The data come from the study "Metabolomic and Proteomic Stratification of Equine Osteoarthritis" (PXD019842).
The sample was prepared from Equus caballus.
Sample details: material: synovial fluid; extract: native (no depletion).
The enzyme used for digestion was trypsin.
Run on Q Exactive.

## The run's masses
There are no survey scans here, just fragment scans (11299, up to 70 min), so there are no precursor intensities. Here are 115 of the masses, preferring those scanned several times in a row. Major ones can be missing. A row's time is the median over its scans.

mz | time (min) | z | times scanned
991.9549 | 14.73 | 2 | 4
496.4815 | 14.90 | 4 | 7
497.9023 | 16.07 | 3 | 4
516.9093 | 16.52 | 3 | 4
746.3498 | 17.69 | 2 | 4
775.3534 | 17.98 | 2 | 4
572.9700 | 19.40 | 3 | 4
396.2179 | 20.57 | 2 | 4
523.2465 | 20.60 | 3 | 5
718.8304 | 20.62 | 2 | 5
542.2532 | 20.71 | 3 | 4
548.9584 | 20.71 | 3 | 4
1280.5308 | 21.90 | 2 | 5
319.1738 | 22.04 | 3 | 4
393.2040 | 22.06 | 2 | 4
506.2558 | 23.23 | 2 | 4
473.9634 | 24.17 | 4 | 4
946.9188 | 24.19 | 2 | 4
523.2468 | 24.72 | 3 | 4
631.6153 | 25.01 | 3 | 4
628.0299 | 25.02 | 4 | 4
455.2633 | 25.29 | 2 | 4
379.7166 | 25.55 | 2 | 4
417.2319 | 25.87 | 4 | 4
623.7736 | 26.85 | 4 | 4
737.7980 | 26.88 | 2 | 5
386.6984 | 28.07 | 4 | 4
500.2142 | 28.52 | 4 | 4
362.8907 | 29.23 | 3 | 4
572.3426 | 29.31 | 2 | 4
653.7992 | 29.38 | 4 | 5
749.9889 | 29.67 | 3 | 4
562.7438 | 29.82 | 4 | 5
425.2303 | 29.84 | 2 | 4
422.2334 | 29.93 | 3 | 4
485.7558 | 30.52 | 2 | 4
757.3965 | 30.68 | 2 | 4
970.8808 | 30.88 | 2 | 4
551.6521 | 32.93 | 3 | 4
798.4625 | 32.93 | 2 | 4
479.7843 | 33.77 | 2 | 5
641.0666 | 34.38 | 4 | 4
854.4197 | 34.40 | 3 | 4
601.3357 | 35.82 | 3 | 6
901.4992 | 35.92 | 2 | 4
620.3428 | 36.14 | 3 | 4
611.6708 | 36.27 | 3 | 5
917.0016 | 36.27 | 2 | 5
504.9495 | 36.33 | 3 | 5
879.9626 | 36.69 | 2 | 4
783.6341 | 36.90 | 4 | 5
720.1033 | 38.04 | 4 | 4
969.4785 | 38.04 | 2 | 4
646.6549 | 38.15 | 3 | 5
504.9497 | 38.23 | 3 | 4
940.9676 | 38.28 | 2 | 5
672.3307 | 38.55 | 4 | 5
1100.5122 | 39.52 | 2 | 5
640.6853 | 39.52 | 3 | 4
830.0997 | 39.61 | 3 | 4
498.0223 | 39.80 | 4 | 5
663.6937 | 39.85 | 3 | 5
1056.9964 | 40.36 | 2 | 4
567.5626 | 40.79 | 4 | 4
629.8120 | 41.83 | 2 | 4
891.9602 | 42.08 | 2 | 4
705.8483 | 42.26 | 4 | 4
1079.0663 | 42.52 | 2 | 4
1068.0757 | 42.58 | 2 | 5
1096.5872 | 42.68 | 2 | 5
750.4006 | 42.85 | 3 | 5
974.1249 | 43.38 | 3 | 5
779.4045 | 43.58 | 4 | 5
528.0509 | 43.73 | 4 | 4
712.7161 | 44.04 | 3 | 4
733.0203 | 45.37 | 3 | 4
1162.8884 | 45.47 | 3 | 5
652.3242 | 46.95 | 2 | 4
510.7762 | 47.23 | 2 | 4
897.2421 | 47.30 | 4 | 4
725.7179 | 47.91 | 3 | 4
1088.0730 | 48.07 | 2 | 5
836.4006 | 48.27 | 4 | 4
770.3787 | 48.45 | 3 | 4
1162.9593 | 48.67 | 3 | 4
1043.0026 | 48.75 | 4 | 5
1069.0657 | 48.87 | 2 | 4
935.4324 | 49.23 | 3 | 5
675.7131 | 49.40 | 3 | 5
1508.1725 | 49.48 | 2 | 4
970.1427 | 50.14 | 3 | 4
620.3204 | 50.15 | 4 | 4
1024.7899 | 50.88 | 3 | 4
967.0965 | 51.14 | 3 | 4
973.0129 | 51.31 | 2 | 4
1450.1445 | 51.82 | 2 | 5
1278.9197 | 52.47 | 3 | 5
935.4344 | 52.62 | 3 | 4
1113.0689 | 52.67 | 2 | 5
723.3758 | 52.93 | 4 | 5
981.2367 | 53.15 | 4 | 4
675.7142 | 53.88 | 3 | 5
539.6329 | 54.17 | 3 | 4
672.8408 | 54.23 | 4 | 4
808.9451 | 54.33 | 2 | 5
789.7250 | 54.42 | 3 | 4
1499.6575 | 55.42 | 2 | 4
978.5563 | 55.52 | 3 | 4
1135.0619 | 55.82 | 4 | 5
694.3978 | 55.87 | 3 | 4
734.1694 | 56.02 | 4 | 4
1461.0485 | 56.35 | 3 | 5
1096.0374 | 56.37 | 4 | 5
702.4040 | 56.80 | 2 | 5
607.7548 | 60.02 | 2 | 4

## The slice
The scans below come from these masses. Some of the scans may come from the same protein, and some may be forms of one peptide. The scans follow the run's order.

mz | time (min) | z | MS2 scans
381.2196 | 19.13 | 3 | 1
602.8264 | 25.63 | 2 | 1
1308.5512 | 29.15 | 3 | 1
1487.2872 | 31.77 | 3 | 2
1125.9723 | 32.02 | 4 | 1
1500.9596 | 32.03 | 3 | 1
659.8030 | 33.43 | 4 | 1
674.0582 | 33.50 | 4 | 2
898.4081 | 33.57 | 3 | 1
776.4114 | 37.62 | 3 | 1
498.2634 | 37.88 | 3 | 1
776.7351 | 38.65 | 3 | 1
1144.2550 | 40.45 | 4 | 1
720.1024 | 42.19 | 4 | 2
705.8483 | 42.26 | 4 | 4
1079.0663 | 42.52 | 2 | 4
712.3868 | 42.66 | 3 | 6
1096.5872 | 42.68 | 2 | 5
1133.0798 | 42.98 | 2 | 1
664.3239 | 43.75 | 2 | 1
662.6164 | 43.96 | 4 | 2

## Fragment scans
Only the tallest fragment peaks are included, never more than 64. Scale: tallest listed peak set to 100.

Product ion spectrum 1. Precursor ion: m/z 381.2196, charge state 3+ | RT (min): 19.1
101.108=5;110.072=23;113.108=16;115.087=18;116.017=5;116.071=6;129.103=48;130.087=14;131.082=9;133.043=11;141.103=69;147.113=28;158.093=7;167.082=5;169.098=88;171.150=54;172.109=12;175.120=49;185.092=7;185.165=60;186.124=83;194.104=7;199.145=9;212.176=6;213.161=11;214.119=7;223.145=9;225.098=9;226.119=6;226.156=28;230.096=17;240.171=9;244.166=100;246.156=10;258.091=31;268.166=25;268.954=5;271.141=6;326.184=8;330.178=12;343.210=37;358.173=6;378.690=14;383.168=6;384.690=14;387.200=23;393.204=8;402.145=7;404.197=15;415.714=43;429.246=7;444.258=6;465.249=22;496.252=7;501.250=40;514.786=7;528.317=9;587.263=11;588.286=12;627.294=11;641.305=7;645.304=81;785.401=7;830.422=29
Call: IVVK[Carbamidomethyl]GSPC[Carbamidomethyl]PK
Confidence: fairly confident, 90%
Ions assigned: [(147.11, "y1"), (244.17, "y2"), (404.20, "y3"), (501.25, "y4"), (588.29, "y5"), (645.30, "y6"), (830.42, "y7"), (415.71, "y7^2+"), (465.25, "y8^2+"), (514.79, "y9^2+"), (213.16, "b2"), (129.10, "y1-H2O"), (130.09, "y1-NH3"), (226.16, "y2-H2O"), (627.29, "y6-H2O"), (240.17, "b4-H2O^2+"), (185.17, "a2"), (330.18, "internal-K[Carbamidomethyl]GS"), (402.15, "internal-GSPC[Carbamidomethyl]"), (429.25, "internal-VK[Carbamidomethyl]GS"), (101.11, "Imm-K"), (133.04, "Imm-C(cam)")]

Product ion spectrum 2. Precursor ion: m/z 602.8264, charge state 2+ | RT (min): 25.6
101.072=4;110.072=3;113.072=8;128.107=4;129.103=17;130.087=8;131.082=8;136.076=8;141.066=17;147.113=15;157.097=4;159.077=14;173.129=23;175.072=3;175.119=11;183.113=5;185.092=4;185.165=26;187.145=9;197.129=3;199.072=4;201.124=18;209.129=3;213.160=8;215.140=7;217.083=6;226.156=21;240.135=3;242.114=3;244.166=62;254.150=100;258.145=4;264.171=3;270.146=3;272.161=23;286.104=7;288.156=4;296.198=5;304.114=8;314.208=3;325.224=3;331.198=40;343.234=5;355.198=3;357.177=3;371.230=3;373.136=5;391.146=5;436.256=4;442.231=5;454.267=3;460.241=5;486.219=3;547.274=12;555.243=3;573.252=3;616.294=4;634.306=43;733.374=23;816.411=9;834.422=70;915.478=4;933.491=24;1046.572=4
Call: GTLVTVSSESPK
Confidence: confident, 99%
Ions assigned: [(147.11, "y1"), (244.17, "y2"), (331.20, "y3"), (460.24, "y4"), (547.27, "y5"), (634.31, "y6"), (733.37, "y7"), (834.42, "y8"), (933.49, "y9"), (1046.57, "y10"), (159.08, "b2"), (272.16, "b3"), (371.23, "b4"), (129.10, "y1-H2O"), (130.09, "y1-NH3"), (226.16, "y2-H2O"), (442.23, "y4-H2O"), (616.29, "y6-H2O"), (816.41, "y8-H2O"), (915.48, "y9-H2O"), (141.07, "b2-H2O"), (254.15, "b3-H2O"), (454.27, "b5-H2O"), (131.08, "a2"), (343.23, "a4"), (157.10, "internal-SP-CO"), (173.13, "internal-VT-CO"), (175.07, "internal-SS"), (183.11, "internal-VT-H2O"), (185.09, "internal-SP"), (185.17, "internal-LV-CO"), (187.15, "internal-TL-CO"), (197.13, "internal-TL-H2O"), (199.07, "internal-SE-H2O"), (201.12, "internal-VT"), (213.16, "internal-LV"), (215.14, "internal-TL"), (217.08, "internal-SE"), (270.15, "internal-TVS-H2O"), (286.10, "internal-SSE-H2O"), (288.16, "internal-TVS"), (296.20, "internal-TLV-H2O"), (304.11, "internal-SSE"), (314.21, "internal-TLV"), (391.15, "internal-SSES")]

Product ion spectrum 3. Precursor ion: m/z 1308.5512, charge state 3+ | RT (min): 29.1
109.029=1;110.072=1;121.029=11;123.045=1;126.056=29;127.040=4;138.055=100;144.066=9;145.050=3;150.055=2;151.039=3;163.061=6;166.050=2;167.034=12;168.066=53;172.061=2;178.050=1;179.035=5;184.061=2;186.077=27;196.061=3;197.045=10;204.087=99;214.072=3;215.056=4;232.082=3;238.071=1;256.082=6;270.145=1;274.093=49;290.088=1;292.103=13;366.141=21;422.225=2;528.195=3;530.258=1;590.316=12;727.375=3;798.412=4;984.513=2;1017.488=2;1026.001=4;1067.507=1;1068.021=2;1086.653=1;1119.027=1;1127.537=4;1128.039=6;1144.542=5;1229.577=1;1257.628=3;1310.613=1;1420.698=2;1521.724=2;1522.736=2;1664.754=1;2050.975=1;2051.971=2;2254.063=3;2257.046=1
Call: SSLN[Glycan:HexNAc3Hex6NeuAc1]QTYIC[Carbamidomethyl]SVAHPASSTK
Confidence: fairly confident, 90%
Ions assigned: [(422.23, "y4"), (590.32, "y6"), (727.38, "y7"), (798.41, "y8"), (984.51, "y10"), (1144.54, "y11"), (1257.63, "y12"), (1420.70, "y13"), (530.26, "b5"), (270.15, "b3-H2O"), (138.06, "ox HexNAc fragment"), (144.07, "ox HexNAc fragment"), (168.07, "ox HexNAc-2H2O"), (186.08, "ox HexNAc-H2O"), (204.09, "ox HexNAc"), (274.09, "ox NeuAc-H2O"), (292.10, "ox NeuAc"), (366.14, "ox HexHexNAc"), (528.20, "ox Hex2HexNAc"), (1026.00, "Y0^2+"), (2050.98, "Y0"), (2254.06, "Y1"), (110.07, "Imm-H"), (2051.97, "Y0 isotope")]

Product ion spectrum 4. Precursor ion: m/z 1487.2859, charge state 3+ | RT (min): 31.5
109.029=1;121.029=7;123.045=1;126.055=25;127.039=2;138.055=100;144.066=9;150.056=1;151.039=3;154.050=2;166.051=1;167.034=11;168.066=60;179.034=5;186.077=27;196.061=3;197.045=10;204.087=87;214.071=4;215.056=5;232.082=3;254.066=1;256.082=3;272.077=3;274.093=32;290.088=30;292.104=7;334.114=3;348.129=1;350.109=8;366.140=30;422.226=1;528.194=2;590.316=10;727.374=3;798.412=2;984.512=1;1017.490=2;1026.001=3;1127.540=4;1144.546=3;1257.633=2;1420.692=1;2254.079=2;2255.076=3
Call: SSLN[Glycan:HexNAc5Hex5NeuAc2]QTYIC[Carbamidomethyl]SVAHPASSTK isolated at M+1
Confidence: fairly confident, 90%
Ions assigned: [(422.23, "y4"), (590.32, "y6"), (727.37, "y7"), (798.41, "y8"), (984.51, "y10"), (1144.55, "y11"), (1257.63, "y12"), (1420.69, "y13"), (138.06, "ox HexNAc fragment"), (144.07, "ox HexNAc fragment"), (168.07, "ox HexNAc-2H2O"), (186.08, "ox HexNAc-H2O"), (204.09, "ox HexNAc"), (274.09, "ox NeuAc-H2O"), (292.10, "ox NeuAc"), (366.14, "ox HexHexNAc"), (528.19, "ox Hex2HexNAc"), (1026.00, "Y0^2+"), (1127.54, "Y1^2+"), (2254.08, "Y1"), (2255.08, "Y1 isotope")]

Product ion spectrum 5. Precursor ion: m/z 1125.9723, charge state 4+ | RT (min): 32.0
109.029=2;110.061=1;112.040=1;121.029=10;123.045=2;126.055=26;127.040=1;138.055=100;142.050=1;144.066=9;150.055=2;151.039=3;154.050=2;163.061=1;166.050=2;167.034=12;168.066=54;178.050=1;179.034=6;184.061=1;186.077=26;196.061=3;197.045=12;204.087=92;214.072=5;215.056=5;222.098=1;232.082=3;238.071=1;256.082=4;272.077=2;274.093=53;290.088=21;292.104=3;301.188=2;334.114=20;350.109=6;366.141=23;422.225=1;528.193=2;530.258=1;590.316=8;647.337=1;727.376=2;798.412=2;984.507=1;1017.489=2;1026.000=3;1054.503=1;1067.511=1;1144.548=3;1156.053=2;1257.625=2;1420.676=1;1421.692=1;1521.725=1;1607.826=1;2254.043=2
Call: SSLN[Glycan:HexNAc6Hex4NeuAc2]QTYIC[Carbamidomethyl]SVAHPASSTK isolated at M+1
Confidence: fairly confident, 90%
Ions assigned: [(422.23, "y4"), (590.32, "y6"), (727.38, "y7"), (798.41, "y8"), (984.51, "y10"), (1144.55, "y11"), (1257.63, "y12"), (1420.68, "y13"), (1521.73, "y14"), (530.26, "b5"), (138.06, "ox HexNAc fragment"), (144.07, "ox HexNAc fragment"), (168.07, "ox HexNAc-2H2O"), (186.08, "ox HexNAc-H2O"), (204.09, "ox HexNAc"), (274.09, "ox NeuAc-H2O"), (292.10, "ox NeuAc"), (366.14, "ox HexHexNAc"), (528.19, "ox Hex2HexNAc"), (1026.00, "Y0^2+"), (2254.04, "Y1")]

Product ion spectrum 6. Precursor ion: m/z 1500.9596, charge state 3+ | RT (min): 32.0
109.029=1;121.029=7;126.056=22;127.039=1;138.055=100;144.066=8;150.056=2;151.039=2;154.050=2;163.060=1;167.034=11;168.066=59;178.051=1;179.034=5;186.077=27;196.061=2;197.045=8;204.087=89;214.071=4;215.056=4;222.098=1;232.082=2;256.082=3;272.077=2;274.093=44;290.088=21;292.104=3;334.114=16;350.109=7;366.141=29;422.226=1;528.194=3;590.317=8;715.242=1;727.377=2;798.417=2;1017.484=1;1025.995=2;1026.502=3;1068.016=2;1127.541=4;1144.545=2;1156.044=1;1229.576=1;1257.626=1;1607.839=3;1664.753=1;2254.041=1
Call: SSLN[Glycan:HexNAc6Hex4NeuAc2]QTYIC[Carbamidomethyl]SVAHPASSTK isolated at M+1
Confidence: fairly confident, 90%
Ions assigned: [(422.23, "y4"), (590.32, "y6"), (727.38, "y7"), (798.42, "y8"), (1144.55, "y11"), (1257.63, "y12"), (138.06, "ox HexNAc fragment"), (144.07, "ox HexNAc fragment"), (168.07, "ox HexNAc-2H2O"), (186.08, "ox HexNAc-H2O"), (204.09, "ox HexNAc"), (274.09, "ox NeuAc-H2O"), (292.10, "ox NeuAc"), (366.14, "ox HexHexNAc"), (528.19, "ox Hex2HexNAc"), (1026.00, "Y0^2+"), (1127.54, "Y1^2+"), (1026.50, "Y0^2+ isotope")]

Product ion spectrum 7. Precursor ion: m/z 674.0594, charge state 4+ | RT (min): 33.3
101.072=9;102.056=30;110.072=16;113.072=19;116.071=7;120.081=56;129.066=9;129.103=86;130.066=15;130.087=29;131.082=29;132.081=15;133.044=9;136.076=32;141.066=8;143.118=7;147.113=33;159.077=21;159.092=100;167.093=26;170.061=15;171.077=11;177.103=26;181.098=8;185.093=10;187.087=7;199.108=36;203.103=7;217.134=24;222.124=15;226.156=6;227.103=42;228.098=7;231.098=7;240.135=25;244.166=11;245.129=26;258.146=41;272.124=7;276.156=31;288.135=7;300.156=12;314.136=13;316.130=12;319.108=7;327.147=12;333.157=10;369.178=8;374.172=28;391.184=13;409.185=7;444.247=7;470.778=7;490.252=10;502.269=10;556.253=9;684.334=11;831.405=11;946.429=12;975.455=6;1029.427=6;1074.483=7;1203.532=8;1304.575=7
Call: GTWEKPFEPESTTEQDFH[Carbamidomethyl]VDEK
Confidence: fairly confident, 90%
Ions assigned: [(147.11, "y1"), (276.16, "y2"), (391.18, "y3"), (490.25, "y4"), (684.33, "y5"), (831.41, "y6"), (946.43, "y7"), (1074.48, "y8"), (1203.53, "y9"), (1304.58, "y10"), (159.08, "b2"), (975.46, "b8"), (129.10, "y1-H2O"), (130.09, "y1-NH3"), (258.15, "y2-H2O"), (141.07, "b2-H2O"), (327.15, "b3-H2O"), (131.08, "a2"), (185.09, "internal-TT-H2O"), (199.11, "internal-EP-CO"), (203.10, "internal-TT"), (217.13, "internal-PF-CO"), (226.16, "internal-KP"), (227.10, "internal-EP"), (231.10, "internal-TE"), (245.13, "internal-PF"), (288.14, "internal-TW"), (314.14, "internal-PES"), (316.13, "internal-WE"), (374.17, "internal-PFE"), (409.19, "internal-H[Carbamidomethyl]VD"), (502.27, "internal-EKPF"), (556.25, "internal-DFH[Carbamidomethyl]V"), (101.07, "Imm-Q"), (102.06, "Imm-E"), (110.07, "Imm-H"), (120.08, "Imm-F"), (159.09, "Imm-W")]

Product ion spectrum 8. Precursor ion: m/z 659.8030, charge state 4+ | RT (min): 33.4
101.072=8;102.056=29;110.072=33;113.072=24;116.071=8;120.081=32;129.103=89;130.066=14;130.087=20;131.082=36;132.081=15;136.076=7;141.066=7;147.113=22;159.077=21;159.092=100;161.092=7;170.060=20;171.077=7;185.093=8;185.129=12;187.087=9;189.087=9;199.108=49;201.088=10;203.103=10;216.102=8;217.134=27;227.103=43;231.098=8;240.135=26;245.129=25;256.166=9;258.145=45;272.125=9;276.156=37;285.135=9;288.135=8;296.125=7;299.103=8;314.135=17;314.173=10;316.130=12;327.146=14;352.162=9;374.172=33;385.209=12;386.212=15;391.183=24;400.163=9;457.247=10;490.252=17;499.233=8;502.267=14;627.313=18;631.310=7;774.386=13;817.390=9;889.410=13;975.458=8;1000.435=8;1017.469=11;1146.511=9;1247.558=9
Against scan 7, this peptide measures about 57.03 Da lighter. Shared peaks include that scan's b2, b8, y1, y2, y3 and y4. Moved by the same mass: that scan's y5 to 627.31, y6 to 774.39, y7 to 889.41, y8 to 1017.47, y9 to 1146.51.
Call: GTWEKPFEPESTTEQDFHVDEK
Confidence: confident, 99%
Ions assigned: [(147.11, "y1"), (276.16, "y2"), (391.18, "y3"), (490.25, "y4"), (627.31, "y5"), (774.39, "y6"), (889.41, "y7"), (1017.47, "y8"), (1146.51, "y9"), (1247.56, "y10"), (159.08, "b2"), (975.46, "b8"), (129.10, "y1-H2O"), (130.09, "y1-NH3"), (258.15, "y2-H2O"), (1000.44, "y8-NH3"), (141.07, "b2-H2O"), (327.15, "b3-H2O"), (131.08, "a2"), (161.09, "internal-ST-CO"), (171.08, "internal-ST-H2O"), (185.09, "internal-TT-H2O"), (189.09, "internal-ST"), (199.11, "internal-EP-CO"), (203.10, "internal-TT"), (217.13, "internal-PF-CO"), (227.10, "internal-EP"), (231.10, "internal-TE"), (245.13, "internal-PF"), (285.14, "internal-FH"), (288.14, "internal-TW"), (296.13, "internal-PES-H2O"), (314.14, "internal-PES"), (316.13, "internal-WE"), (352.16, "internal-HVD"), (374.17, "internal-PFE"), (400.16, "internal-DFH"), (499.23, "internal-DFHV"), (502.27, "internal-EKPF"), (101.07, "Imm-Q"), (102.06, "Imm-E"), (110.07, "Imm-H"), (120.08, "Imm-F"), (159.09, "Imm-W")]

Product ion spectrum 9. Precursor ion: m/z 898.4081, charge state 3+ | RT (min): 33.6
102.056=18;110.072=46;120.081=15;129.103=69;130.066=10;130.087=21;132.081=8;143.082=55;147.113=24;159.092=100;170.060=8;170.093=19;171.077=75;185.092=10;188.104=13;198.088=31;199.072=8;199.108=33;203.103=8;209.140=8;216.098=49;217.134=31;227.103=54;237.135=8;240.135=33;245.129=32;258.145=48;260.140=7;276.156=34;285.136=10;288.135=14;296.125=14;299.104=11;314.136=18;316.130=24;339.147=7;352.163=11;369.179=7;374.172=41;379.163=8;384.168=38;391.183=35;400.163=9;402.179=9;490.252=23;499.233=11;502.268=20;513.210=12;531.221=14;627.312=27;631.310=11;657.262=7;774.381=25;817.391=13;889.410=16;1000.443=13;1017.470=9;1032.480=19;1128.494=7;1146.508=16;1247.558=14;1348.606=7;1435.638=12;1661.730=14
Same neutral mass as scan 7, in a different charge state and at about the same time. A modification may sit on another residue here, which would move the fragments between the two sites. Shared peaks include that scan's y1, y2, y3 and y4.
Call: [Carbamidomethyl]-GTWEKPFEPESTTEQDFHVDEK
Confidence: leaning, 75%
Runners-up: another sequence or form [doubtful, 25%]
Ions assigned: [(147.11, "y1"), (276.16, "y2"), (391.18, "y3"), (490.25, "y4"), (627.31, "y5"), (774.38, "y6"), (889.41, "y7"), (1017.47, "y8"), (1146.51, "y9"), (1247.56, "y10"), (1348.61, "y11"), (1435.64, "y12"), (1661.73, "y14"), (216.10, "b2"), (402.18, "b3"), (531.22, "b4"), (1032.48, "b8"), (129.10, "y1-H2O"), (130.09, "y1-NH3"), (258.15, "y2-H2O"), (1000.44, "y8-NH3"), (1128.49, "y9-H2O"), (198.09, "b2-H2O"), (384.17, "b3-H2O"), (513.21, "b4-H2O"), (188.10, "a2"), (185.09, "internal-TT-H2O"), (199.11, "internal-EP-CO"), (203.10, "internal-TT"), (209.14, "internal-HV-CO"), (217.13, "internal-PF-CO"), (227.10, "internal-EP"), (237.14, "internal-HV"), (245.13, "internal-PF"), (260.14, "internal-TW-CO"), (285.14, "internal-FH"), (288.14, "internal-TW"), (296.13, "internal-PES-H2O"), (314.14, "internal-PES"), (316.13, "internal-WE"), (352.16, "internal-HVD"), (374.17, "internal-PFE"), (400.16, "internal-DFH"), (499.23, "internal-DFHV"), (502.27, "internal-EKPF"), (102.06, "Imm-E"), (110.07, "Imm-H"), (120.08, "Imm-F"), (159.09, "Imm-W")]

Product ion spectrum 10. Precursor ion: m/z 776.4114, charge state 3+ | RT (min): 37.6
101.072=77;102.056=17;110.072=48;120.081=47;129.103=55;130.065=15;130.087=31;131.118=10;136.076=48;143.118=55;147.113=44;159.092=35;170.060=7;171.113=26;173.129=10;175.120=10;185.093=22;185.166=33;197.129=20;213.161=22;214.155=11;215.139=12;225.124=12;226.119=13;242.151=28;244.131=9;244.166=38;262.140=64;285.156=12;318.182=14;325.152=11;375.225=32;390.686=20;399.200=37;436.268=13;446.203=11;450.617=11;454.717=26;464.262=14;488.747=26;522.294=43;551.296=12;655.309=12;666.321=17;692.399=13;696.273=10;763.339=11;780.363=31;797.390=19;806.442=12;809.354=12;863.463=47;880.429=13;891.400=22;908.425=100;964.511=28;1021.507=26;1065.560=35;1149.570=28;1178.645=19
Call: VLNHSDNQLQLTTGNGLFIDK
Confidence: confident, 99%
Ions assigned: [(147.11, "y1"), (262.14, "y2"), (375.23, "y3"), (522.29, "y4"), (692.40, "y6"), (806.44, "y7"), (863.46, "y8"), (964.51, "y9"), (1065.56, "y10"), (1178.65, "y11"), (213.16, "b2"), (464.26, "b4"), (551.30, "b5"), (666.32, "b6"), (780.36, "b7"), (390.69, "b7^2+"), (908.43, "b8"), (454.72, "b8^2+"), (1021.51, "b9"), (1149.57, "b10"), (129.10, "y1-H2O"), (130.09, "y1-NH3"), (244.13, "y2-H2O"), (325.15, "b6-NH3^2+"), (763.34, "b7-NH3"), (891.40, "b8-NH3"), (446.20, "b8-NH3^2+"), (185.17, "a2"), (436.27, "a4"), (880.43, "a8"), (143.12, "internal-GL-CO"), (171.11, "internal-GL"), (197.13, "internal-LT-H2O"), (214.16, "internal-QL-CO"), (215.14, "internal-LT"), (242.15, "internal-QL"), (285.16, "internal-NGL"), (318.18, "internal-GLF"), (101.07, "Imm-Q"), (110.07, "Imm-H"), (120.08, "Imm-F")]

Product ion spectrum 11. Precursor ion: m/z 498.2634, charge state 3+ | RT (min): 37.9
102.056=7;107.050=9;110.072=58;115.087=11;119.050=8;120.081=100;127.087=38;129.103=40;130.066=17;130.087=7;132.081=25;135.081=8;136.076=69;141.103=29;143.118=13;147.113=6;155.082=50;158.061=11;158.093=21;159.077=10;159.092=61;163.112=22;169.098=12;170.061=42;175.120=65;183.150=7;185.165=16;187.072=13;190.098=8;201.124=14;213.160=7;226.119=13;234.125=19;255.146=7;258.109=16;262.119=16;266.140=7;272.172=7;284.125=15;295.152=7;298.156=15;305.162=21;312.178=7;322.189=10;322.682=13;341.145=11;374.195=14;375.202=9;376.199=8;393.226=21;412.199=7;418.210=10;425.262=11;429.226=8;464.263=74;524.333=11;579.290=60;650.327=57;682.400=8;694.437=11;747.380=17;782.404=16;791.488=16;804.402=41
Call: WKNFIGPADAAFR
Confidence: confident, 99%
Ions assigned: [(175.12, "y1"), (322.19, "y2"), (393.23, "y3"), (464.26, "y4"), (579.29, "y5"), (650.33, "y6"), (747.38, "y7"), (374.20, "y7^2+"), (804.40, "y8"), (158.09, "b2^2+"), (429.23, "b3"), (305.16, "y2-NH3"), (376.20, "y3-NH3"), (298.16, "b2-NH3"), (412.20, "b3-NH3"), (127.09, "internal-GP-CO"), (141.10, "internal-PA-CO"), (155.08, "internal-GP"), (159.08, "internal-AD-CO"), (169.10, "internal-PA"), (187.07, "internal-AD"), (226.12, "internal-GPA"), (234.13, "internal-NF-CO"), (258.11, "internal-ADA"), (262.12, "internal-NF"), (284.13, "internal-PAD"), (341.15, "internal-GPAD"), (375.20, "internal-NFI"), (120.08, "Imm-F"), (159.09, "Imm-W")]

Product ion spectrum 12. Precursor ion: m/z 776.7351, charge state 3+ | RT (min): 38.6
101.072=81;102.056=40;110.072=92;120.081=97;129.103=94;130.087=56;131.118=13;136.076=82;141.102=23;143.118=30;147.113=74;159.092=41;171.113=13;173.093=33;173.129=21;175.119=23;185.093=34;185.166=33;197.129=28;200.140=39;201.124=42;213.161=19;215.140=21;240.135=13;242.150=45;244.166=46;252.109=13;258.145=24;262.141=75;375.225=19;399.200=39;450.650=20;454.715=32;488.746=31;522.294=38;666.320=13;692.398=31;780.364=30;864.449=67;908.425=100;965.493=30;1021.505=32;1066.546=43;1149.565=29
Compared with scan 10, the neutral mass is about 0.97 Da heavier. The peaks in common include scan 10's b8^2+, b9, b10, y1, y2, y3, y4 and y6. Shifted by that mass: scan 10's y8 to 864.45, y9 to 965.49, y10 to 1066.55.
Call: VLNHSDNQLQLTTGN[Deamidated]GLFIDK
Confidence: fairly confident, 95%
Ions assigned: [(147.11, "y1"), (262.14, "y2"), (375.23, "y3"), (522.29, "y4"), (692.40, "y6"), (864.45, "y8"), (965.49, "y9"), (1066.55, "y10"), (213.16, "b2"), (666.32, "b6"), (780.36, "b7"), (908.43, "b8"), (454.72, "b8^2+"), (1021.51, "b9"), (1149.57, "b10"), (129.10, "y1-H2O"), (130.09, "y1-NH3"), (185.17, "a2"), (143.12, "internal-GL-CO"), (171.11, "internal-GL"), (197.13, "internal-LT-H2O"), (215.14, "internal-LT"), (242.15, "internal-QL"), (252.11, "internal-NH"), (101.07, "Imm-Q"), (110.07, "Imm-H"), (120.08, "Imm-F")]

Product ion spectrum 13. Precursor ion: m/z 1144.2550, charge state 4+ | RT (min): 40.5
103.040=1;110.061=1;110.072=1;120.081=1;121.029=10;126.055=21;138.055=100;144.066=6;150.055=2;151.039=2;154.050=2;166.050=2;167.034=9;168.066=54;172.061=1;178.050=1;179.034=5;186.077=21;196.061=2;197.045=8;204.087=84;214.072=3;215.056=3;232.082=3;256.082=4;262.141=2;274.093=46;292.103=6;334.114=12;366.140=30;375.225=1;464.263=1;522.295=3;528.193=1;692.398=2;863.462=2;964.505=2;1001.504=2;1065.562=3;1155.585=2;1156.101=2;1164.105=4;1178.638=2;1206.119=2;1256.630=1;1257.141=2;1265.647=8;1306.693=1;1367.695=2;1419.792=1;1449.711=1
Call: VLN[Glycan:HexNAc5Hex4NeuAc2]HSDNQLQLTTGNGLFIDK isolated at M+1
Confidence: fairly confident, 90%
Ions assigned: [(262.14, "y2"), (375.23, "y3"), (522.30, "y4"), (692.40, "y6"), (863.46, "y8"), (964.51, "y9"), (1065.56, "y10"), (1178.64, "y11"), (1306.69, "y12"), (1419.79, "y13"), (464.26, "b4"), (138.06, "ox HexNAc fragment"), (144.07, "ox HexNAc fragment"), (168.07, "ox HexNAc-2H2O"), (186.08, "ox HexNAc-H2O"), (204.09, "ox HexNAc"), (274.09, "ox NeuAc-H2O"), (292.10, "ox NeuAc"), (366.14, "ox HexHexNAc"), (528.19, "ox Hex2HexNAc"), (1164.11, "Y0^2+"), (1265.65, "Y1^2+"), (110.07, "Imm-H"), (120.08, "Imm-F")]

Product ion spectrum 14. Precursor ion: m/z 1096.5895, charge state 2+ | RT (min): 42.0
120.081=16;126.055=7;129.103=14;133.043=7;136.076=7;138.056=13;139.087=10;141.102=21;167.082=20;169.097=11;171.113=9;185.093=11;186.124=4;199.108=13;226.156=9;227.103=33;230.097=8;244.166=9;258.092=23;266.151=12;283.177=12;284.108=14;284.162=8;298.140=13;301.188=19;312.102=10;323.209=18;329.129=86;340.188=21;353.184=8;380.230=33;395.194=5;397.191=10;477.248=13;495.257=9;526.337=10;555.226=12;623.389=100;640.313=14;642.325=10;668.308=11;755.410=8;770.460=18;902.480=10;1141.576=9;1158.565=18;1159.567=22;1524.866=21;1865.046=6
Call: C[Carbamidomethyl]PAPELPGGPSVFIFPPK[Carbamidomethyl]PK
Confidence: doubtful, 25%
Runners-up: C[Carbamidomethyl]PAPELPGGPSVFIFPPKPK[Carbamidomethyl] [doubtful, 10%]; another sequence or form [leaning, 65%]
The fragments leave the site open.
Ions assigned, taking the likeliest candidate: [(244.17, "y2"), (526.34, "y4"), (623.39, "y5"), (770.46, "y6"), (1524.87, "y14"), (258.09, "b2"), (329.13, "b3"), (555.23, "b5"), (668.31, "b6"), (129.10, "y1-H2O"), (226.16, "y2-H2O"), (133.04, "a1"), (230.10, "a2"), (640.31, "a6"), (266.15, "internal-PAP"), (284.16, "internal-PSV"), (298.14, "internal-APE"), (340.19, "internal-PEL"), (380.23, "internal-PPK[Carbamidomethyl]"), (395.19, "internal-PAPE"), (495.26, "internal-PGGPSV"), (120.08, "Imm-F")]

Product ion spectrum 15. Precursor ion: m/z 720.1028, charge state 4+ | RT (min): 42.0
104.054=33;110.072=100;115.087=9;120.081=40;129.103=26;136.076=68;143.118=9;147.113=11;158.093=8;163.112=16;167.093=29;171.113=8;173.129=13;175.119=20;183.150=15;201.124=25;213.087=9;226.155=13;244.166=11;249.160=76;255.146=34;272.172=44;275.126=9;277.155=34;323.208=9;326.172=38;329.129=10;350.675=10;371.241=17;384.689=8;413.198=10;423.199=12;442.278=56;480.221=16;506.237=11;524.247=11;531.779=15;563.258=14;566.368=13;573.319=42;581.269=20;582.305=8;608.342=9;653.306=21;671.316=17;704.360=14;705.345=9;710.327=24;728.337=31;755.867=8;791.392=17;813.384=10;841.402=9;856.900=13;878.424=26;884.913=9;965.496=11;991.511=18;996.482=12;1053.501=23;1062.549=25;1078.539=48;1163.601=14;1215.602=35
Call: GDIHTFPLDLSNSAH[Carbamidomethyl]HSLSSMMAVPR
Confidence: tentative, 60%
Runners-up: [Carbamidomethyl]-GDIHTFPLDLSNSAHHSLSSMMAVPR [doubtful, 5%]; GDIHTFPLDLSNSAHH[Carbamidomethyl]SLSSMMAVPR [doubtful, 5%]; another sequence or form [doubtful, 30%]
The fragments leave the site open.
Ions assigned, taking the likeliest candidate: [(175.12, "y1"), (272.17, "y2"), (371.24, "y3"), (442.28, "y4"), (573.32, "y5"), (704.36, "y6"), (791.39, "y7"), (878.42, "y8"), (991.51, "y9"), (1078.54, "y10"), (1215.60, "y11"), (705.35, "y12^2+"), (841.40, "y15^2+"), (884.91, "y16^2+"), (423.20, "b4"), (524.25, "b5"), (671.32, "b6"), (384.69, "b7^2+"), (996.48, "b9"), (158.09, "y1-NH3"), (255.15, "y2-NH3"), (506.24, "b5-H2O"), (653.31, "b6-H2O"), (143.12, "internal-AV-CO"), (171.11, "internal-AV"), (173.13, "internal-LS-CO"), (201.12, "internal-LS"), (326.17, "internal-PLD"), (104.05, "Imm-M"), (110.07, "Imm-H"), (120.08, "Imm-F")]

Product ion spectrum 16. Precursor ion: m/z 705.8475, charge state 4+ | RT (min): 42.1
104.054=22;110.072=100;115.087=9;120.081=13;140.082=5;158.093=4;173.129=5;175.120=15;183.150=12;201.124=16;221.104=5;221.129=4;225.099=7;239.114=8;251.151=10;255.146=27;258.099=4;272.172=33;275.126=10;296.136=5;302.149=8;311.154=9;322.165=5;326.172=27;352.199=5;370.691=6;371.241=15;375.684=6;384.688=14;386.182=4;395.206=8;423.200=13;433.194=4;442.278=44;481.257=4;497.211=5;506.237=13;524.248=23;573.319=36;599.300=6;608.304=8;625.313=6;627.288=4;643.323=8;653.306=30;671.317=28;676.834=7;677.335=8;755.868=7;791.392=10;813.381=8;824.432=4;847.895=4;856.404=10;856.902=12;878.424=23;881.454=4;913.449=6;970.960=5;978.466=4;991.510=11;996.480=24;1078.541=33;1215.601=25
Call: GDIHTFPLDLSNSAHHSLSSMMAVPR
Confidence: confident, 99%
Ions assigned: [(175.12, "y1"), (272.17, "y2"), (371.24, "y3"), (442.28, "y4"), (573.32, "y5"), (791.39, "y7"), (878.42, "y8"), (991.51, "y9"), (1078.54, "y10"), (1215.60, "y11"), (608.30, "y11^2+"), (676.83, "y12^2+"), (755.87, "y14^2+"), (856.40, "y16^2+"), (423.20, "b4"), (524.25, "b5"), (671.32, "b6"), (384.69, "b7^2+"), (881.45, "b8"), (996.48, "b9"), (677.34, "b19^3+"), (158.09, "y1-NH3"), (255.15, "y2-NH3"), (599.30, "y11-H2O^2+"), (847.90, "y16-NH3^2+"), (506.24, "b5-H2O"), (653.31, "b6-H2O"), (375.68, "b7-H2O^2+"), (978.47, "b9-H2O"), (395.21, "a4"), (643.32, "a6"), (173.13, "internal-LS-CO"), (201.12, "internal-LS"), (221.10, "internal-HT-H2O"), (225.10, "internal-HS"), (239.11, "internal-HT"), (251.15, "internal-IH"), (275.13, "internal-HH"), (296.14, "internal-SAH"), (326.17, "internal-PLD"), (352.20, "internal-IHT"), (386.18, "internal-HTF"), (433.19, "internal-SAHH"), (104.05, "Imm-M"), (110.07, "Imm-H"), (120.08, "Imm-F"), (856.90, "y16^2+ isotope")]

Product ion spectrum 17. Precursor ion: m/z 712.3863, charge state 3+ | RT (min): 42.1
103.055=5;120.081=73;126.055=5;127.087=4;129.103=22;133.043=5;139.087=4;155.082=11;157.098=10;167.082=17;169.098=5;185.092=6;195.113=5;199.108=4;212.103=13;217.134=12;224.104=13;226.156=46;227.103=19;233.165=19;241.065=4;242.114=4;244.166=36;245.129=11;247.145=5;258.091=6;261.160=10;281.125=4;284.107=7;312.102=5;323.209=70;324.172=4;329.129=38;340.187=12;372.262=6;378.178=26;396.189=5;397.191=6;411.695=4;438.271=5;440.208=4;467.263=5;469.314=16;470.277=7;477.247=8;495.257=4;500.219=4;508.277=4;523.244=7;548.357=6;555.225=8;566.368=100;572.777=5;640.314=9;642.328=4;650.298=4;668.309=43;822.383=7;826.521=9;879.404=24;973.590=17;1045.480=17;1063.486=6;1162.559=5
Call: C[Carbamidomethyl]PAPELPGGPSVFIFPPKPK
Confidence: confident, 99%
Ions assigned: [(244.17, "y2"), (372.26, "y3"), (469.31, "y4"), (566.37, "y5"), (826.52, "y7"), (973.59, "y8"), (258.09, "b2"), (329.13, "b3"), (555.23, "b5"), (668.31, "b6"), (822.38, "b8"), (879.40, "b9"), (1063.49, "b11"), (1162.56, "b12"), (129.10, "y1-H2O"), (226.16, "y2-H2O"), (650.30, "b6-H2O"), (1045.48, "b11-H2O"), (133.04, "a1"), (640.31, "a6"), (127.09, "internal-PG-CO"), (155.08, "internal-PG"), (157.10, "internal-PS-CO"), (167.08, "internal-PS-H2O"), (169.10, "internal-PA"), (185.09, "internal-PS"), (195.11, "internal-PP"), (199.11, "internal-PE-CO"), (212.10, "internal-PGG"), (217.13, "internal-FP-CO"), (224.10, "internal-GPS-H2O"), (227.10, "internal-PE"), (233.17, "internal-FI-CO"), (242.11, "internal-GPS"), (245.13, "internal-FP"), (247.15, "internal-VF"), (261.16, "internal-FI"), (323.21, "internal-PPK"), (340.19, "internal-PEL"), (396.19, "internal-PGGPS"), (470.28, "internal-FPPK"), (495.26, "internal-PGGPSV"), (508.28, "internal-PAPEL"), (120.08, "Imm-F")]

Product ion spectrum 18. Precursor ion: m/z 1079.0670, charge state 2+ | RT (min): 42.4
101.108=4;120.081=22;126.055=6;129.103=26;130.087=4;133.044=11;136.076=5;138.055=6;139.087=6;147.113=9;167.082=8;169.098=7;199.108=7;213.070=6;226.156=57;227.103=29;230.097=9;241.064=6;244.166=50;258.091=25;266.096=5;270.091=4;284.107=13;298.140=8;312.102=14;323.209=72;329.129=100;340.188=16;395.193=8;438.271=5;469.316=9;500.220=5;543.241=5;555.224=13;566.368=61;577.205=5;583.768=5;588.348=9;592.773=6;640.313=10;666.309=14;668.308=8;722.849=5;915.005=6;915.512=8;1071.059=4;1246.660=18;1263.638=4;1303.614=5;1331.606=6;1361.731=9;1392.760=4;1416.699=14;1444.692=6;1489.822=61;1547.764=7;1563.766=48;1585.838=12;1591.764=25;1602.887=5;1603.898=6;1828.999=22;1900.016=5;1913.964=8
Call: unassigned

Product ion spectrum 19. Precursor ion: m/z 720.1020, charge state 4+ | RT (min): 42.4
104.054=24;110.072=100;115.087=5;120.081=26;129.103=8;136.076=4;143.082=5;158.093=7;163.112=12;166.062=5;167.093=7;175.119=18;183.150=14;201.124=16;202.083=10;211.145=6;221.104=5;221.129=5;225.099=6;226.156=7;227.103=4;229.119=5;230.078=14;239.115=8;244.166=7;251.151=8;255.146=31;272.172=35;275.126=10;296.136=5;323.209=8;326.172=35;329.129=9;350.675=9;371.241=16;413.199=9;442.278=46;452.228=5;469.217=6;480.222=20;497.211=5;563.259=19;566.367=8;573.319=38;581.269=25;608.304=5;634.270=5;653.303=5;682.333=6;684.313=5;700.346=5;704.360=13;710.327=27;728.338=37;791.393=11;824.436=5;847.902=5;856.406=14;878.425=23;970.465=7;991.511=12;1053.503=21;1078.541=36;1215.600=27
Compared with scan 16, this peptide measures about 57.02 Da heavier. The peaks in common include that scan's y5, y7, y8, y9, y10, y11, y11^2+ and y16^2+. Moved by the same mass, divided by the ion's charge: scan 16's b4 to 480.22, b5 to 581.27, b6 to 728.34, b7^2+ to 413.20, b9 to 1053.50.
Call: [Carbamidomethyl]-GDIHTFPLDLSNSAHHSLSSMMAVPR
Confidence: leaning, 75%
Runners-up: another sequence or form [doubtful, 25%]
Ions assigned: [(175.12, "y1"), (272.17, "y2"), (371.24, "y3"), (442.28, "y4"), (573.32, "y5"), (704.36, "y6"), (791.39, "y7"), (878.43, "y8"), (991.51, "y9"), (1078.54, "y10"), (1215.60, "y11"), (608.30, "y11^2+"), (856.41, "y16^2+"), (970.47, "y18^2+"), (230.08, "b2"), (480.22, "b4"), (581.27, "b5"), (728.34, "b6"), (413.20, "b7^2+"), (1053.50, "b9"), (158.09, "y1-NH3"), (255.15, "y2-NH3"), (563.26, "b5-H2O"), (710.33, "b6-H2O"), (202.08, "a2"), (452.23, "a4"), (700.35, "a6"), (183.15, "internal-PL-CO"), (201.12, "internal-LS"), (211.15, "internal-PL"), (221.10, "internal-HT-H2O"), (225.10, "internal-HS"), (229.12, "internal-DI"), (239.12, "internal-HT"), (251.15, "internal-IH"), (275.13, "internal-HH"), (296.14, "internal-SAH"), (326.17, "internal-PLD"), (104.05, "Imm-M"), (110.07, "Imm-H"), (120.08, "Imm-F")]

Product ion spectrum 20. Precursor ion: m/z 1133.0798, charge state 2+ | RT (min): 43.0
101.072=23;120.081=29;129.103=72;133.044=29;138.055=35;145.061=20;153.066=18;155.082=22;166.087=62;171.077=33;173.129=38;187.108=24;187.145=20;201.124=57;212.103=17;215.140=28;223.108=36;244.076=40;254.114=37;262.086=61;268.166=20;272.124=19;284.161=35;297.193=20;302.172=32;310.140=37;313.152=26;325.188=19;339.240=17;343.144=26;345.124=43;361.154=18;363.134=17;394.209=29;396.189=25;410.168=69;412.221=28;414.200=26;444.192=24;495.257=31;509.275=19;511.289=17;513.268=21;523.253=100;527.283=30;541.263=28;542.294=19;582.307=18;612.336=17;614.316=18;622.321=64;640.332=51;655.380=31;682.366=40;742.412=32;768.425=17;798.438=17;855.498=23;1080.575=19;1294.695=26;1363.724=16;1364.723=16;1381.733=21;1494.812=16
Call: ESGPGLVKPSQTLSLTC[Carbamidomethyl]TVSGF
Confidence: confident, 99%
Ions assigned: [(166.09, "y1"), (223.11, "y2"), (310.14, "y3"), (541.26, "b6"), (640.33, "b7"), (768.43, "b8"), (1080.58, "b11"), (1294.70, "b13"), (1381.73, "b14"), (1494.81, "b15"), (798.44, "b16^2+"), (410.17, "b5-H2O"), (523.25, "b6-H2O"), (622.32, "b7-H2O"), (582.31, "b12-H2O^2+"), (1363.72, "b14-H2O"), (682.37, "b14-H2O^2+"), (513.27, "a6"), (612.34, "a7"), (212.10, "internal-GPG"), (268.17, "internal-PGL"), (284.16, "internal-TLS-H2O"), (302.17, "internal-TLS"), (313.15, "internal-PSQ"), (325.19, "internal-GPGL"), (343.14, "internal-C[Carbamidomethyl]TV-H2O"), (345.12, "internal-TC[Carbamidomethyl]T-H2O"), (361.15, "internal-C[Carbamidomethyl]TV"), (363.13, "internal-TC[Carbamidomethyl]T"), (414.20, "internal-PSQT"), (527.28, "internal-PSQTL"), (614.32, "internal-PSQTLS"), (101.07, "Imm-Q"), (120.08, "Imm-F"), (133.04, "Imm-C(cam)"), (1364.72, "b14-H2O isotope")]

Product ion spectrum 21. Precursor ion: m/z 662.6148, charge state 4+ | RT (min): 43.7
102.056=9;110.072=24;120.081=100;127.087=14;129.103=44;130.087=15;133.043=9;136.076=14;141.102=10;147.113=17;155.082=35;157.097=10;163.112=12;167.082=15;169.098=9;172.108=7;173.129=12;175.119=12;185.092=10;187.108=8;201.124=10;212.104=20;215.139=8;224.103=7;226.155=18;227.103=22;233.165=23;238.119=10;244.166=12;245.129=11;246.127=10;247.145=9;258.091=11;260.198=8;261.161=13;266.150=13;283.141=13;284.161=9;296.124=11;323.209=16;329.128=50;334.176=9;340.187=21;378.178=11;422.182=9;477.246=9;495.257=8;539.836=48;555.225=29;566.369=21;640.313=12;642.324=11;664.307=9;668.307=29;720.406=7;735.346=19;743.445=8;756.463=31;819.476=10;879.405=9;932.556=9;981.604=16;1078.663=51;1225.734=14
Call: C[Carbamidomethyl]PAPELPGGPSVFIFPPKPK[Carbamidomethyl]DVLK
Confidence: tentative, 45%
Runners-up: C[Carbamidomethyl]PAPELPGGPSVFIFPPKPKD[Carbamidomethyl]VLK [doubtful, 25%]; another sequence or form [doubtful, 30%]
The fragments leave the site open.
Ions assigned, taking the likeliest candidate: [(147.11, "y1"), (260.20, "y2"), (756.46, "y6"), (981.60, "y8"), (1078.66, "y9"), (539.84, "y9^2+"), (1225.73, "y10"), (743.45, "y12^2+"), (258.09, "b2"), (329.13, "b3"), (555.23, "b5"), (668.31, "b6"), (879.41, "b9"), (129.10, "y1-H2O"), (130.09, "y1-NH3"), (133.04, "a1"), (640.31, "a6"), (127.09, "internal-PG-CO"), (141.10, "internal-PA-CO"), (155.08, "internal-PG"), (157.10, "internal-PS-CO"), (167.08, "internal-PS-H2O"), (169.10, "internal-PA"), (185.09, "internal-PS"), (187.11, "internal-SV"), (212.10, "internal-PGG"), (226.16, "internal-PK"), (227.10, "internal-PE"), (233.17, "internal-FI-CO"), (245.13, "internal-FP"), (247.15, "internal-VF"), (261.16, "internal-FI"), (266.15, "internal-PAP"), (284.16, "internal-PSV"), (323.21, "internal-PPK"), (334.18, "internal-SVF"), (340.19, "internal-PEL"), (495.26, "internal-PGGPSV"), (720.41, "internal-PPKPK[Carbamidomethyl]D"), (102.06, "Imm-E"), (120.08, "Imm-F")]

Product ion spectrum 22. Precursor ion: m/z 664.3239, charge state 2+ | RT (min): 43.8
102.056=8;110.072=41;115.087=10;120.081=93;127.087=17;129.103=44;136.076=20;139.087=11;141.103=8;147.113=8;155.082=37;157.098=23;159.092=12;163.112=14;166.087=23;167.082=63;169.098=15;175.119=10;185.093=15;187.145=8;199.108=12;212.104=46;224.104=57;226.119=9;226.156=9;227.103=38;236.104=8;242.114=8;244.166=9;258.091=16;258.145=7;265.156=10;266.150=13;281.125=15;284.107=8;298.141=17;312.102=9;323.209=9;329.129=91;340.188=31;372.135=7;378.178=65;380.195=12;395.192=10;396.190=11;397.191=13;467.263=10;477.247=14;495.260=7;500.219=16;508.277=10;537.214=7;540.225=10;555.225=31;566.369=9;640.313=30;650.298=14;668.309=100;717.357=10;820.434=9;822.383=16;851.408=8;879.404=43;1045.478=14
Against scan 17, the neutral mass is about 807.50 Da lighter. The peaks in common include that scan's b2, b3, b5, b6, b8 and b9. Shifted by that mass: scan 17's y8 to 166.09 (y1 here).
Call: C[Carbamidomethyl]PAPELPGGPSVF
Confidence: confident, 99%
Ions assigned: [(166.09, "y1"), (265.16, "y2"), (258.09, "b2"), (329.13, "b3"), (555.23, "b5"), (668.31, "b6"), (822.38, "b8"), (879.40, "b9"), (537.21, "b5-H2O"), (650.30, "b6-H2O"), (1045.48, "b11-H2O"), (640.31, "a6"), (851.41, "a9"), (212.10, "internal-PGG"), (224.10, "internal-GPS-H2O"), (242.11, "internal-GPS"), (266.15, "internal-PAP"), (298.14, "internal-APE"), (340.19, "internal-PEL"), (395.19, "internal-PAPE"), (396.19, "internal-PGGPS"), (495.26, "internal-PGGPSV"), (508.28, "internal-PAPEL"), (102.06, "Imm-E"), (120.08, "Imm-F")]

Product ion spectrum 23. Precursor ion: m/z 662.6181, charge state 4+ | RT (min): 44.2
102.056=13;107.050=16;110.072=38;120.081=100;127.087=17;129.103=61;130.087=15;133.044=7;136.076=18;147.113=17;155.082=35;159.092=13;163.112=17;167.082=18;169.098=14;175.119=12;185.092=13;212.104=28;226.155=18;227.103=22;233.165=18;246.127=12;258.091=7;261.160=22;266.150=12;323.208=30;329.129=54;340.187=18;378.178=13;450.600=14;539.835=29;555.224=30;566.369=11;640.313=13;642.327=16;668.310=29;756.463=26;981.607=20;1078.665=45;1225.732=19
Call: C[Carbamidomethyl]PAPELPGGPSVFIFPPKPK[Carbamidomethyl]DVLK
Confidence: doubtful, 25%
Runners-up: C[Carbamidomethyl]PAPELPGGPSVFIFPPKPKD[Carbamidomethyl]VLK [doubtful, 10%]; another sequence or form [leaning, 65%]
The fragments leave the site open.
Ions assigned, taking the likeliest candidate: [(147.11, "y1"), (756.46, "y6"), (981.61, "y8"), (1078.67, "y9"), (539.84, "y9^2+"), (1225.73, "y10"), (258.09, "b2"), (329.13, "b3"), (555.22, "b5"), (668.31, "b6"), (129.10, "y1-H2O"), (130.09, "y1-NH3"), (133.04, "a1"), (640.31, "a6"), (127.09, "internal-PG-CO"), (155.08, "internal-PG"), (167.08, "internal-PS-H2O"), (169.10, "internal-PA"), (185.09, "internal-PS"), (212.10, "internal-PGG"), (226.16, "internal-PK"), (227.10, "internal-PE"), (233.17, "internal-FI-CO"), (261.16, "internal-FI"), (266.15, "internal-PAP"), (323.21, "internal-PPK"), (340.19, "internal-PEL"), (102.06, "Imm-E"), (120.08, "Imm-F")]

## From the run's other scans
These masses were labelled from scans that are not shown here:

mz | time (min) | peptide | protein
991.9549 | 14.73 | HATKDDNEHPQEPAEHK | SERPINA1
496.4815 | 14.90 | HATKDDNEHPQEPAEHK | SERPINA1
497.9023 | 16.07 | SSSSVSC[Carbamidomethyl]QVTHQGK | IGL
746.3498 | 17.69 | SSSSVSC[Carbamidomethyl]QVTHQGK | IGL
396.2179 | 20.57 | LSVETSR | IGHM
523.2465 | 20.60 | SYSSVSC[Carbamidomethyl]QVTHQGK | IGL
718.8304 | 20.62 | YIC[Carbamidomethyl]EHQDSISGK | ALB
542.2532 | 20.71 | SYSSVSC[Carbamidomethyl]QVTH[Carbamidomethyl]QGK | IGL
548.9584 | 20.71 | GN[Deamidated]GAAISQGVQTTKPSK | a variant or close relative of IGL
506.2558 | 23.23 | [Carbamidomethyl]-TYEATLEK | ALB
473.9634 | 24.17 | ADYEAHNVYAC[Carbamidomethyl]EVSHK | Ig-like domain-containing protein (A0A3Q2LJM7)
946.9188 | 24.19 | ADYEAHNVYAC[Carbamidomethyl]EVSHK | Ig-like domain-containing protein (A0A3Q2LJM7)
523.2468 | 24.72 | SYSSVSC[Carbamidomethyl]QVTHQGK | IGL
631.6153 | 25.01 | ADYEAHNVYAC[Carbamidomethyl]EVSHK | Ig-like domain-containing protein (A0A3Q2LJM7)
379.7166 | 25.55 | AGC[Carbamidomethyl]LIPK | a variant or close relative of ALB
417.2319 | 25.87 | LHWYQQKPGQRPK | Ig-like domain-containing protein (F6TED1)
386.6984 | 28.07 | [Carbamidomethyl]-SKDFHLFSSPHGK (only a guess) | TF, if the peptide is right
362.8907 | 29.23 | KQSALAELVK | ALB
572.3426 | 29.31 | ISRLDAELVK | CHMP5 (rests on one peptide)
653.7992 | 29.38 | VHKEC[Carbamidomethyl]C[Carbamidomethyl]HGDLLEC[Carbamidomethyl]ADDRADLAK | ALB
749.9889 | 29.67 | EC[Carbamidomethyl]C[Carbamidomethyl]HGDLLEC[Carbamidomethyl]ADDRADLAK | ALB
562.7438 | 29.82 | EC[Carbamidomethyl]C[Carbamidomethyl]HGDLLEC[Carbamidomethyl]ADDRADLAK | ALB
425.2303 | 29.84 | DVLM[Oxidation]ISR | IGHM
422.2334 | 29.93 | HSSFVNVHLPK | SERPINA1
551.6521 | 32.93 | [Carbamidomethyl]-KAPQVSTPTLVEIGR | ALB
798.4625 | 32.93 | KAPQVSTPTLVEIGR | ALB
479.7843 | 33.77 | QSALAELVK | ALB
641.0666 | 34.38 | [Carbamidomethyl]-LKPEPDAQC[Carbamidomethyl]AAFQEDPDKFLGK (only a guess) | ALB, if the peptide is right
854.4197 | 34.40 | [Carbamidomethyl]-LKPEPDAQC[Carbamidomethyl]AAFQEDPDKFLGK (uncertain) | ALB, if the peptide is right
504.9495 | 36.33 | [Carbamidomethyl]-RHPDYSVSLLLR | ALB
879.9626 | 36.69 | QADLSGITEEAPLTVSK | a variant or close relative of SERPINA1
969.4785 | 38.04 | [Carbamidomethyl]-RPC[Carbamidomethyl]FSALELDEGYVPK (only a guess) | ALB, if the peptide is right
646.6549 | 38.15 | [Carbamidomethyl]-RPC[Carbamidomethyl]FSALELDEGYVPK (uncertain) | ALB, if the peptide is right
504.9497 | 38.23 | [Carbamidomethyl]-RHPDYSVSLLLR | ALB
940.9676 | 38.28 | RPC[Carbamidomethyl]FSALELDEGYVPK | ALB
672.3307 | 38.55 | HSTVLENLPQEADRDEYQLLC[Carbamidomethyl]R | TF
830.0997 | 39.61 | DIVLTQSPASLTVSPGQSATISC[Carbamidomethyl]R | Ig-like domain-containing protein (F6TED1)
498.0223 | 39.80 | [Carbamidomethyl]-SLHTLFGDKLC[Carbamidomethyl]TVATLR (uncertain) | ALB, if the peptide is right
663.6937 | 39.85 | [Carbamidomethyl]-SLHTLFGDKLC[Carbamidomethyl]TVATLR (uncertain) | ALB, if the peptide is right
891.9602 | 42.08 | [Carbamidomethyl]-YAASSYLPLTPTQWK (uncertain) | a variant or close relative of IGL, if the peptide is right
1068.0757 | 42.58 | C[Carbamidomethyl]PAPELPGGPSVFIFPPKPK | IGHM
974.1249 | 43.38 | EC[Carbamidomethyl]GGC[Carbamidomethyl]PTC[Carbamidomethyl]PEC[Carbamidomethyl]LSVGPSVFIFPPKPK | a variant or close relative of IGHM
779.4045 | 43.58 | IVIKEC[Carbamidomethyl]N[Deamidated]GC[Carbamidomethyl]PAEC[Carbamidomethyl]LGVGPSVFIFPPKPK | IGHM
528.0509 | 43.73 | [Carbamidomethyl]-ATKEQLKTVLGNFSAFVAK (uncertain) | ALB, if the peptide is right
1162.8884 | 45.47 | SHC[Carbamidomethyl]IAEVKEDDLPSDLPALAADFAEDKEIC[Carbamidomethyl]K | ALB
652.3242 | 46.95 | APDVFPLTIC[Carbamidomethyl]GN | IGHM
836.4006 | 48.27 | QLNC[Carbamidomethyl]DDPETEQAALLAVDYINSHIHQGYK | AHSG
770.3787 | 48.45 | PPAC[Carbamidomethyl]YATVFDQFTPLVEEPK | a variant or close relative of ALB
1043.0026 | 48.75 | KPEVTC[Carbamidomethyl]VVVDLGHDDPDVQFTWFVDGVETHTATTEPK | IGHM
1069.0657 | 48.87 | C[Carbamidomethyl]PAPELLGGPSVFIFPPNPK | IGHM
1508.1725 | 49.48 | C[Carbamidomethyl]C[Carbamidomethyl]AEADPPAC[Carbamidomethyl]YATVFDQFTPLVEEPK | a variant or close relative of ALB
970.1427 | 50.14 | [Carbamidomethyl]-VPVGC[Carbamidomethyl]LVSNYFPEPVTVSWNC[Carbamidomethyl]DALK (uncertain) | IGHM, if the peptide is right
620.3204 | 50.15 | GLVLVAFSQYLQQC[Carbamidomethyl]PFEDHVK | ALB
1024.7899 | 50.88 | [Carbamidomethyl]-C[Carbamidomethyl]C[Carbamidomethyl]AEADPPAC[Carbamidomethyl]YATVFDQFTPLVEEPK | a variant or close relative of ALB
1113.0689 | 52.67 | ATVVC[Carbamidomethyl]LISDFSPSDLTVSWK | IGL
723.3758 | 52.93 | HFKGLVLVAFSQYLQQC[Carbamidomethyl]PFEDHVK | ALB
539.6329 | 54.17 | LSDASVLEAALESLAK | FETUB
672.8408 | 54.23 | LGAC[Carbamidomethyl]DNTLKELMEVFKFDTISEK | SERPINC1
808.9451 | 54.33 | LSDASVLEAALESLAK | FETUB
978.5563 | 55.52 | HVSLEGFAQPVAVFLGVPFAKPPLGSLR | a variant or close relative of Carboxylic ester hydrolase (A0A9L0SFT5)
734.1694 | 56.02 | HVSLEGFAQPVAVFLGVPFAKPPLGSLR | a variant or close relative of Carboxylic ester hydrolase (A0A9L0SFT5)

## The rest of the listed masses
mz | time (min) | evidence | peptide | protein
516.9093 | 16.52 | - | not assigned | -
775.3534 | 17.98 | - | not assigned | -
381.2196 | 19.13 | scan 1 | IVVK[Carbamidomethyl]GSPC[Carbamidomethyl]PK | IGHM
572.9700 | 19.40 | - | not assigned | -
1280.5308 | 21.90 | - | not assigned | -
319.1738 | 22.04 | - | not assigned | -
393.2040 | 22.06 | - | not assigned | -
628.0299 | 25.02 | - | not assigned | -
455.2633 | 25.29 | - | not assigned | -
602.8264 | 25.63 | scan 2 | GTLVTVSSESPK | IGHM
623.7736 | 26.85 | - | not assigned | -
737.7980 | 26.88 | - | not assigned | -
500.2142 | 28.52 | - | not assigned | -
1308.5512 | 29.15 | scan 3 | SSLN[Glycan:HexNAc3Hex6NeuAc1]QTYIC[Carbamidomethyl]SVAHPASSTK | IGHM
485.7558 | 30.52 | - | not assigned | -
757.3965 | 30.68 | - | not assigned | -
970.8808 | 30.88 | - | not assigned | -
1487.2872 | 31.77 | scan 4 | SSLN[Glycan:HexNAc5Hex5NeuAc2]QTYIC[Carbamidomethyl]SVAHPASSTK isolated at M+1 | IGHM
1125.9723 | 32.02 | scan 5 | SSLN[Glycan:HexNAc6Hex4NeuAc2]QTYIC[Carbamidomethyl]SVAHPASSTK isolated at M+1 | IGHM
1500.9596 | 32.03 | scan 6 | SSLN[Glycan:HexNAc6Hex4NeuAc2]QTYIC[Carbamidomethyl]SVAHPASSTK isolated at M+1 | IGHM
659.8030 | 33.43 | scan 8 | GTWEKPFEPESTTEQDFHVDEK | a variant or close relative of SERPINA1
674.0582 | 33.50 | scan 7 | GTWEKPFEPESTTEQDFH[Carbamidomethyl]VDEK | a variant or close relative of SERPINA1
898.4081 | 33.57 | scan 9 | [Carbamidomethyl]-GTWEKPFEPESTTEQDFHVDEK (uncertain) | a variant or close relative of SERPINA1, if the peptide is right
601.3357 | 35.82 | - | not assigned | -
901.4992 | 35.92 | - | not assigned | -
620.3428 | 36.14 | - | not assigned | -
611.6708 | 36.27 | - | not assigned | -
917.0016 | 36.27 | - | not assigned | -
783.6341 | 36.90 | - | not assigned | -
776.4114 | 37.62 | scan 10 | VLNHSDNQLQLTTGNGLFIDK | a variant or close relative of SERPINA1
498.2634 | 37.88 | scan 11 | WKNFIGPADAAFR | HPX
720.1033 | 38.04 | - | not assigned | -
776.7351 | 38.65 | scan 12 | VLNHSDNQLQLTTGN[Deamidated]GLFIDK | a variant or close relative of SERPINA1
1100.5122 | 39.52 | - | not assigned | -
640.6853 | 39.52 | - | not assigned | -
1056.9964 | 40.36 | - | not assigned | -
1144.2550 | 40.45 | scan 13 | VLN[Glycan:HexNAc5Hex4NeuAc2]HSDNQLQLTTGNGLFIDK isolated at M+1 | a variant or close relative of SERPINA1
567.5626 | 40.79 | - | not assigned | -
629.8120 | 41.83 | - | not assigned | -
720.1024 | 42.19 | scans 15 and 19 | [Carbamidomethyl]-GDIHTFPLDLSNSAHHSLSSMMAVPR (uncertain) | IGHM, if the peptide is right
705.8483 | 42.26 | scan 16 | GDIHTFPLDLSNSAHHSLSSMMAVPR | IGHM
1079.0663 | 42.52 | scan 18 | not assigned | -
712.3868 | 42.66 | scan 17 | C[Carbamidomethyl]PAPELPGGPSVFIFPPKPK | IGHM
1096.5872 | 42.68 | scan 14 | C[Carbamidomethyl]PAPELPGGPSVFIFPPK[Carbamidomethyl]PK (only a guess) | IGHM, if the peptide is right
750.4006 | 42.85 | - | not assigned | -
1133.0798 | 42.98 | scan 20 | ESGPGLVKPSQTLSLTC[Carbamidomethyl]TVSGF | IGHM
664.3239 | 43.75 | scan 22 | C[Carbamidomethyl]PAPELPGGPSVF | IGHM
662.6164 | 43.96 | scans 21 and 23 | C[Carbamidomethyl]PAPELPGGPSVFIFPPKPK[Carbamidomethyl]DVLK (only a guess) | IGHM, if the peptide is right
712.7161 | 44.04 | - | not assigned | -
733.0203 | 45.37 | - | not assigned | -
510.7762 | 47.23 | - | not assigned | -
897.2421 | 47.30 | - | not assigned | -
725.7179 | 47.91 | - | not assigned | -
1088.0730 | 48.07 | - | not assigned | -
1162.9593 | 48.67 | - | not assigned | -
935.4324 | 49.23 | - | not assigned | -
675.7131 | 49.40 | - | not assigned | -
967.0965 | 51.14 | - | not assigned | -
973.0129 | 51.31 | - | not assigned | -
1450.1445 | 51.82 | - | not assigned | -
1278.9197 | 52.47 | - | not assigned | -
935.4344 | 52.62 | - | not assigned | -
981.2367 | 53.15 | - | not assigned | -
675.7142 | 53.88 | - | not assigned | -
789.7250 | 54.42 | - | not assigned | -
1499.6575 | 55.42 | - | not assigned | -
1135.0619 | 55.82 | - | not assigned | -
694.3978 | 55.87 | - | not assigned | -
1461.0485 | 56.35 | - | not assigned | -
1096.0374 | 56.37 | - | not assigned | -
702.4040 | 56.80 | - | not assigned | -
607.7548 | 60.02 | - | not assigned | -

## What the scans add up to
- Scans 1, 2, 3, 4, 5, 6, 16, 17, 20 and 22: 7 peptides of Immunoglobulin heavy constant mu (IGHM, H9GZQ9). These scans cover residues 25-46, 123-134, 177-221 and 226-255 of its 525 residues. Scans 14, 15, 19, 21 and 23 may belong here too.
- Scans 7, 8, 10, 12 and 13: 2 peptides of Serpin family A member 1 (SERPINA1, A0A5F5PRE7) or of its close relatives. Scan 9 may belong here too.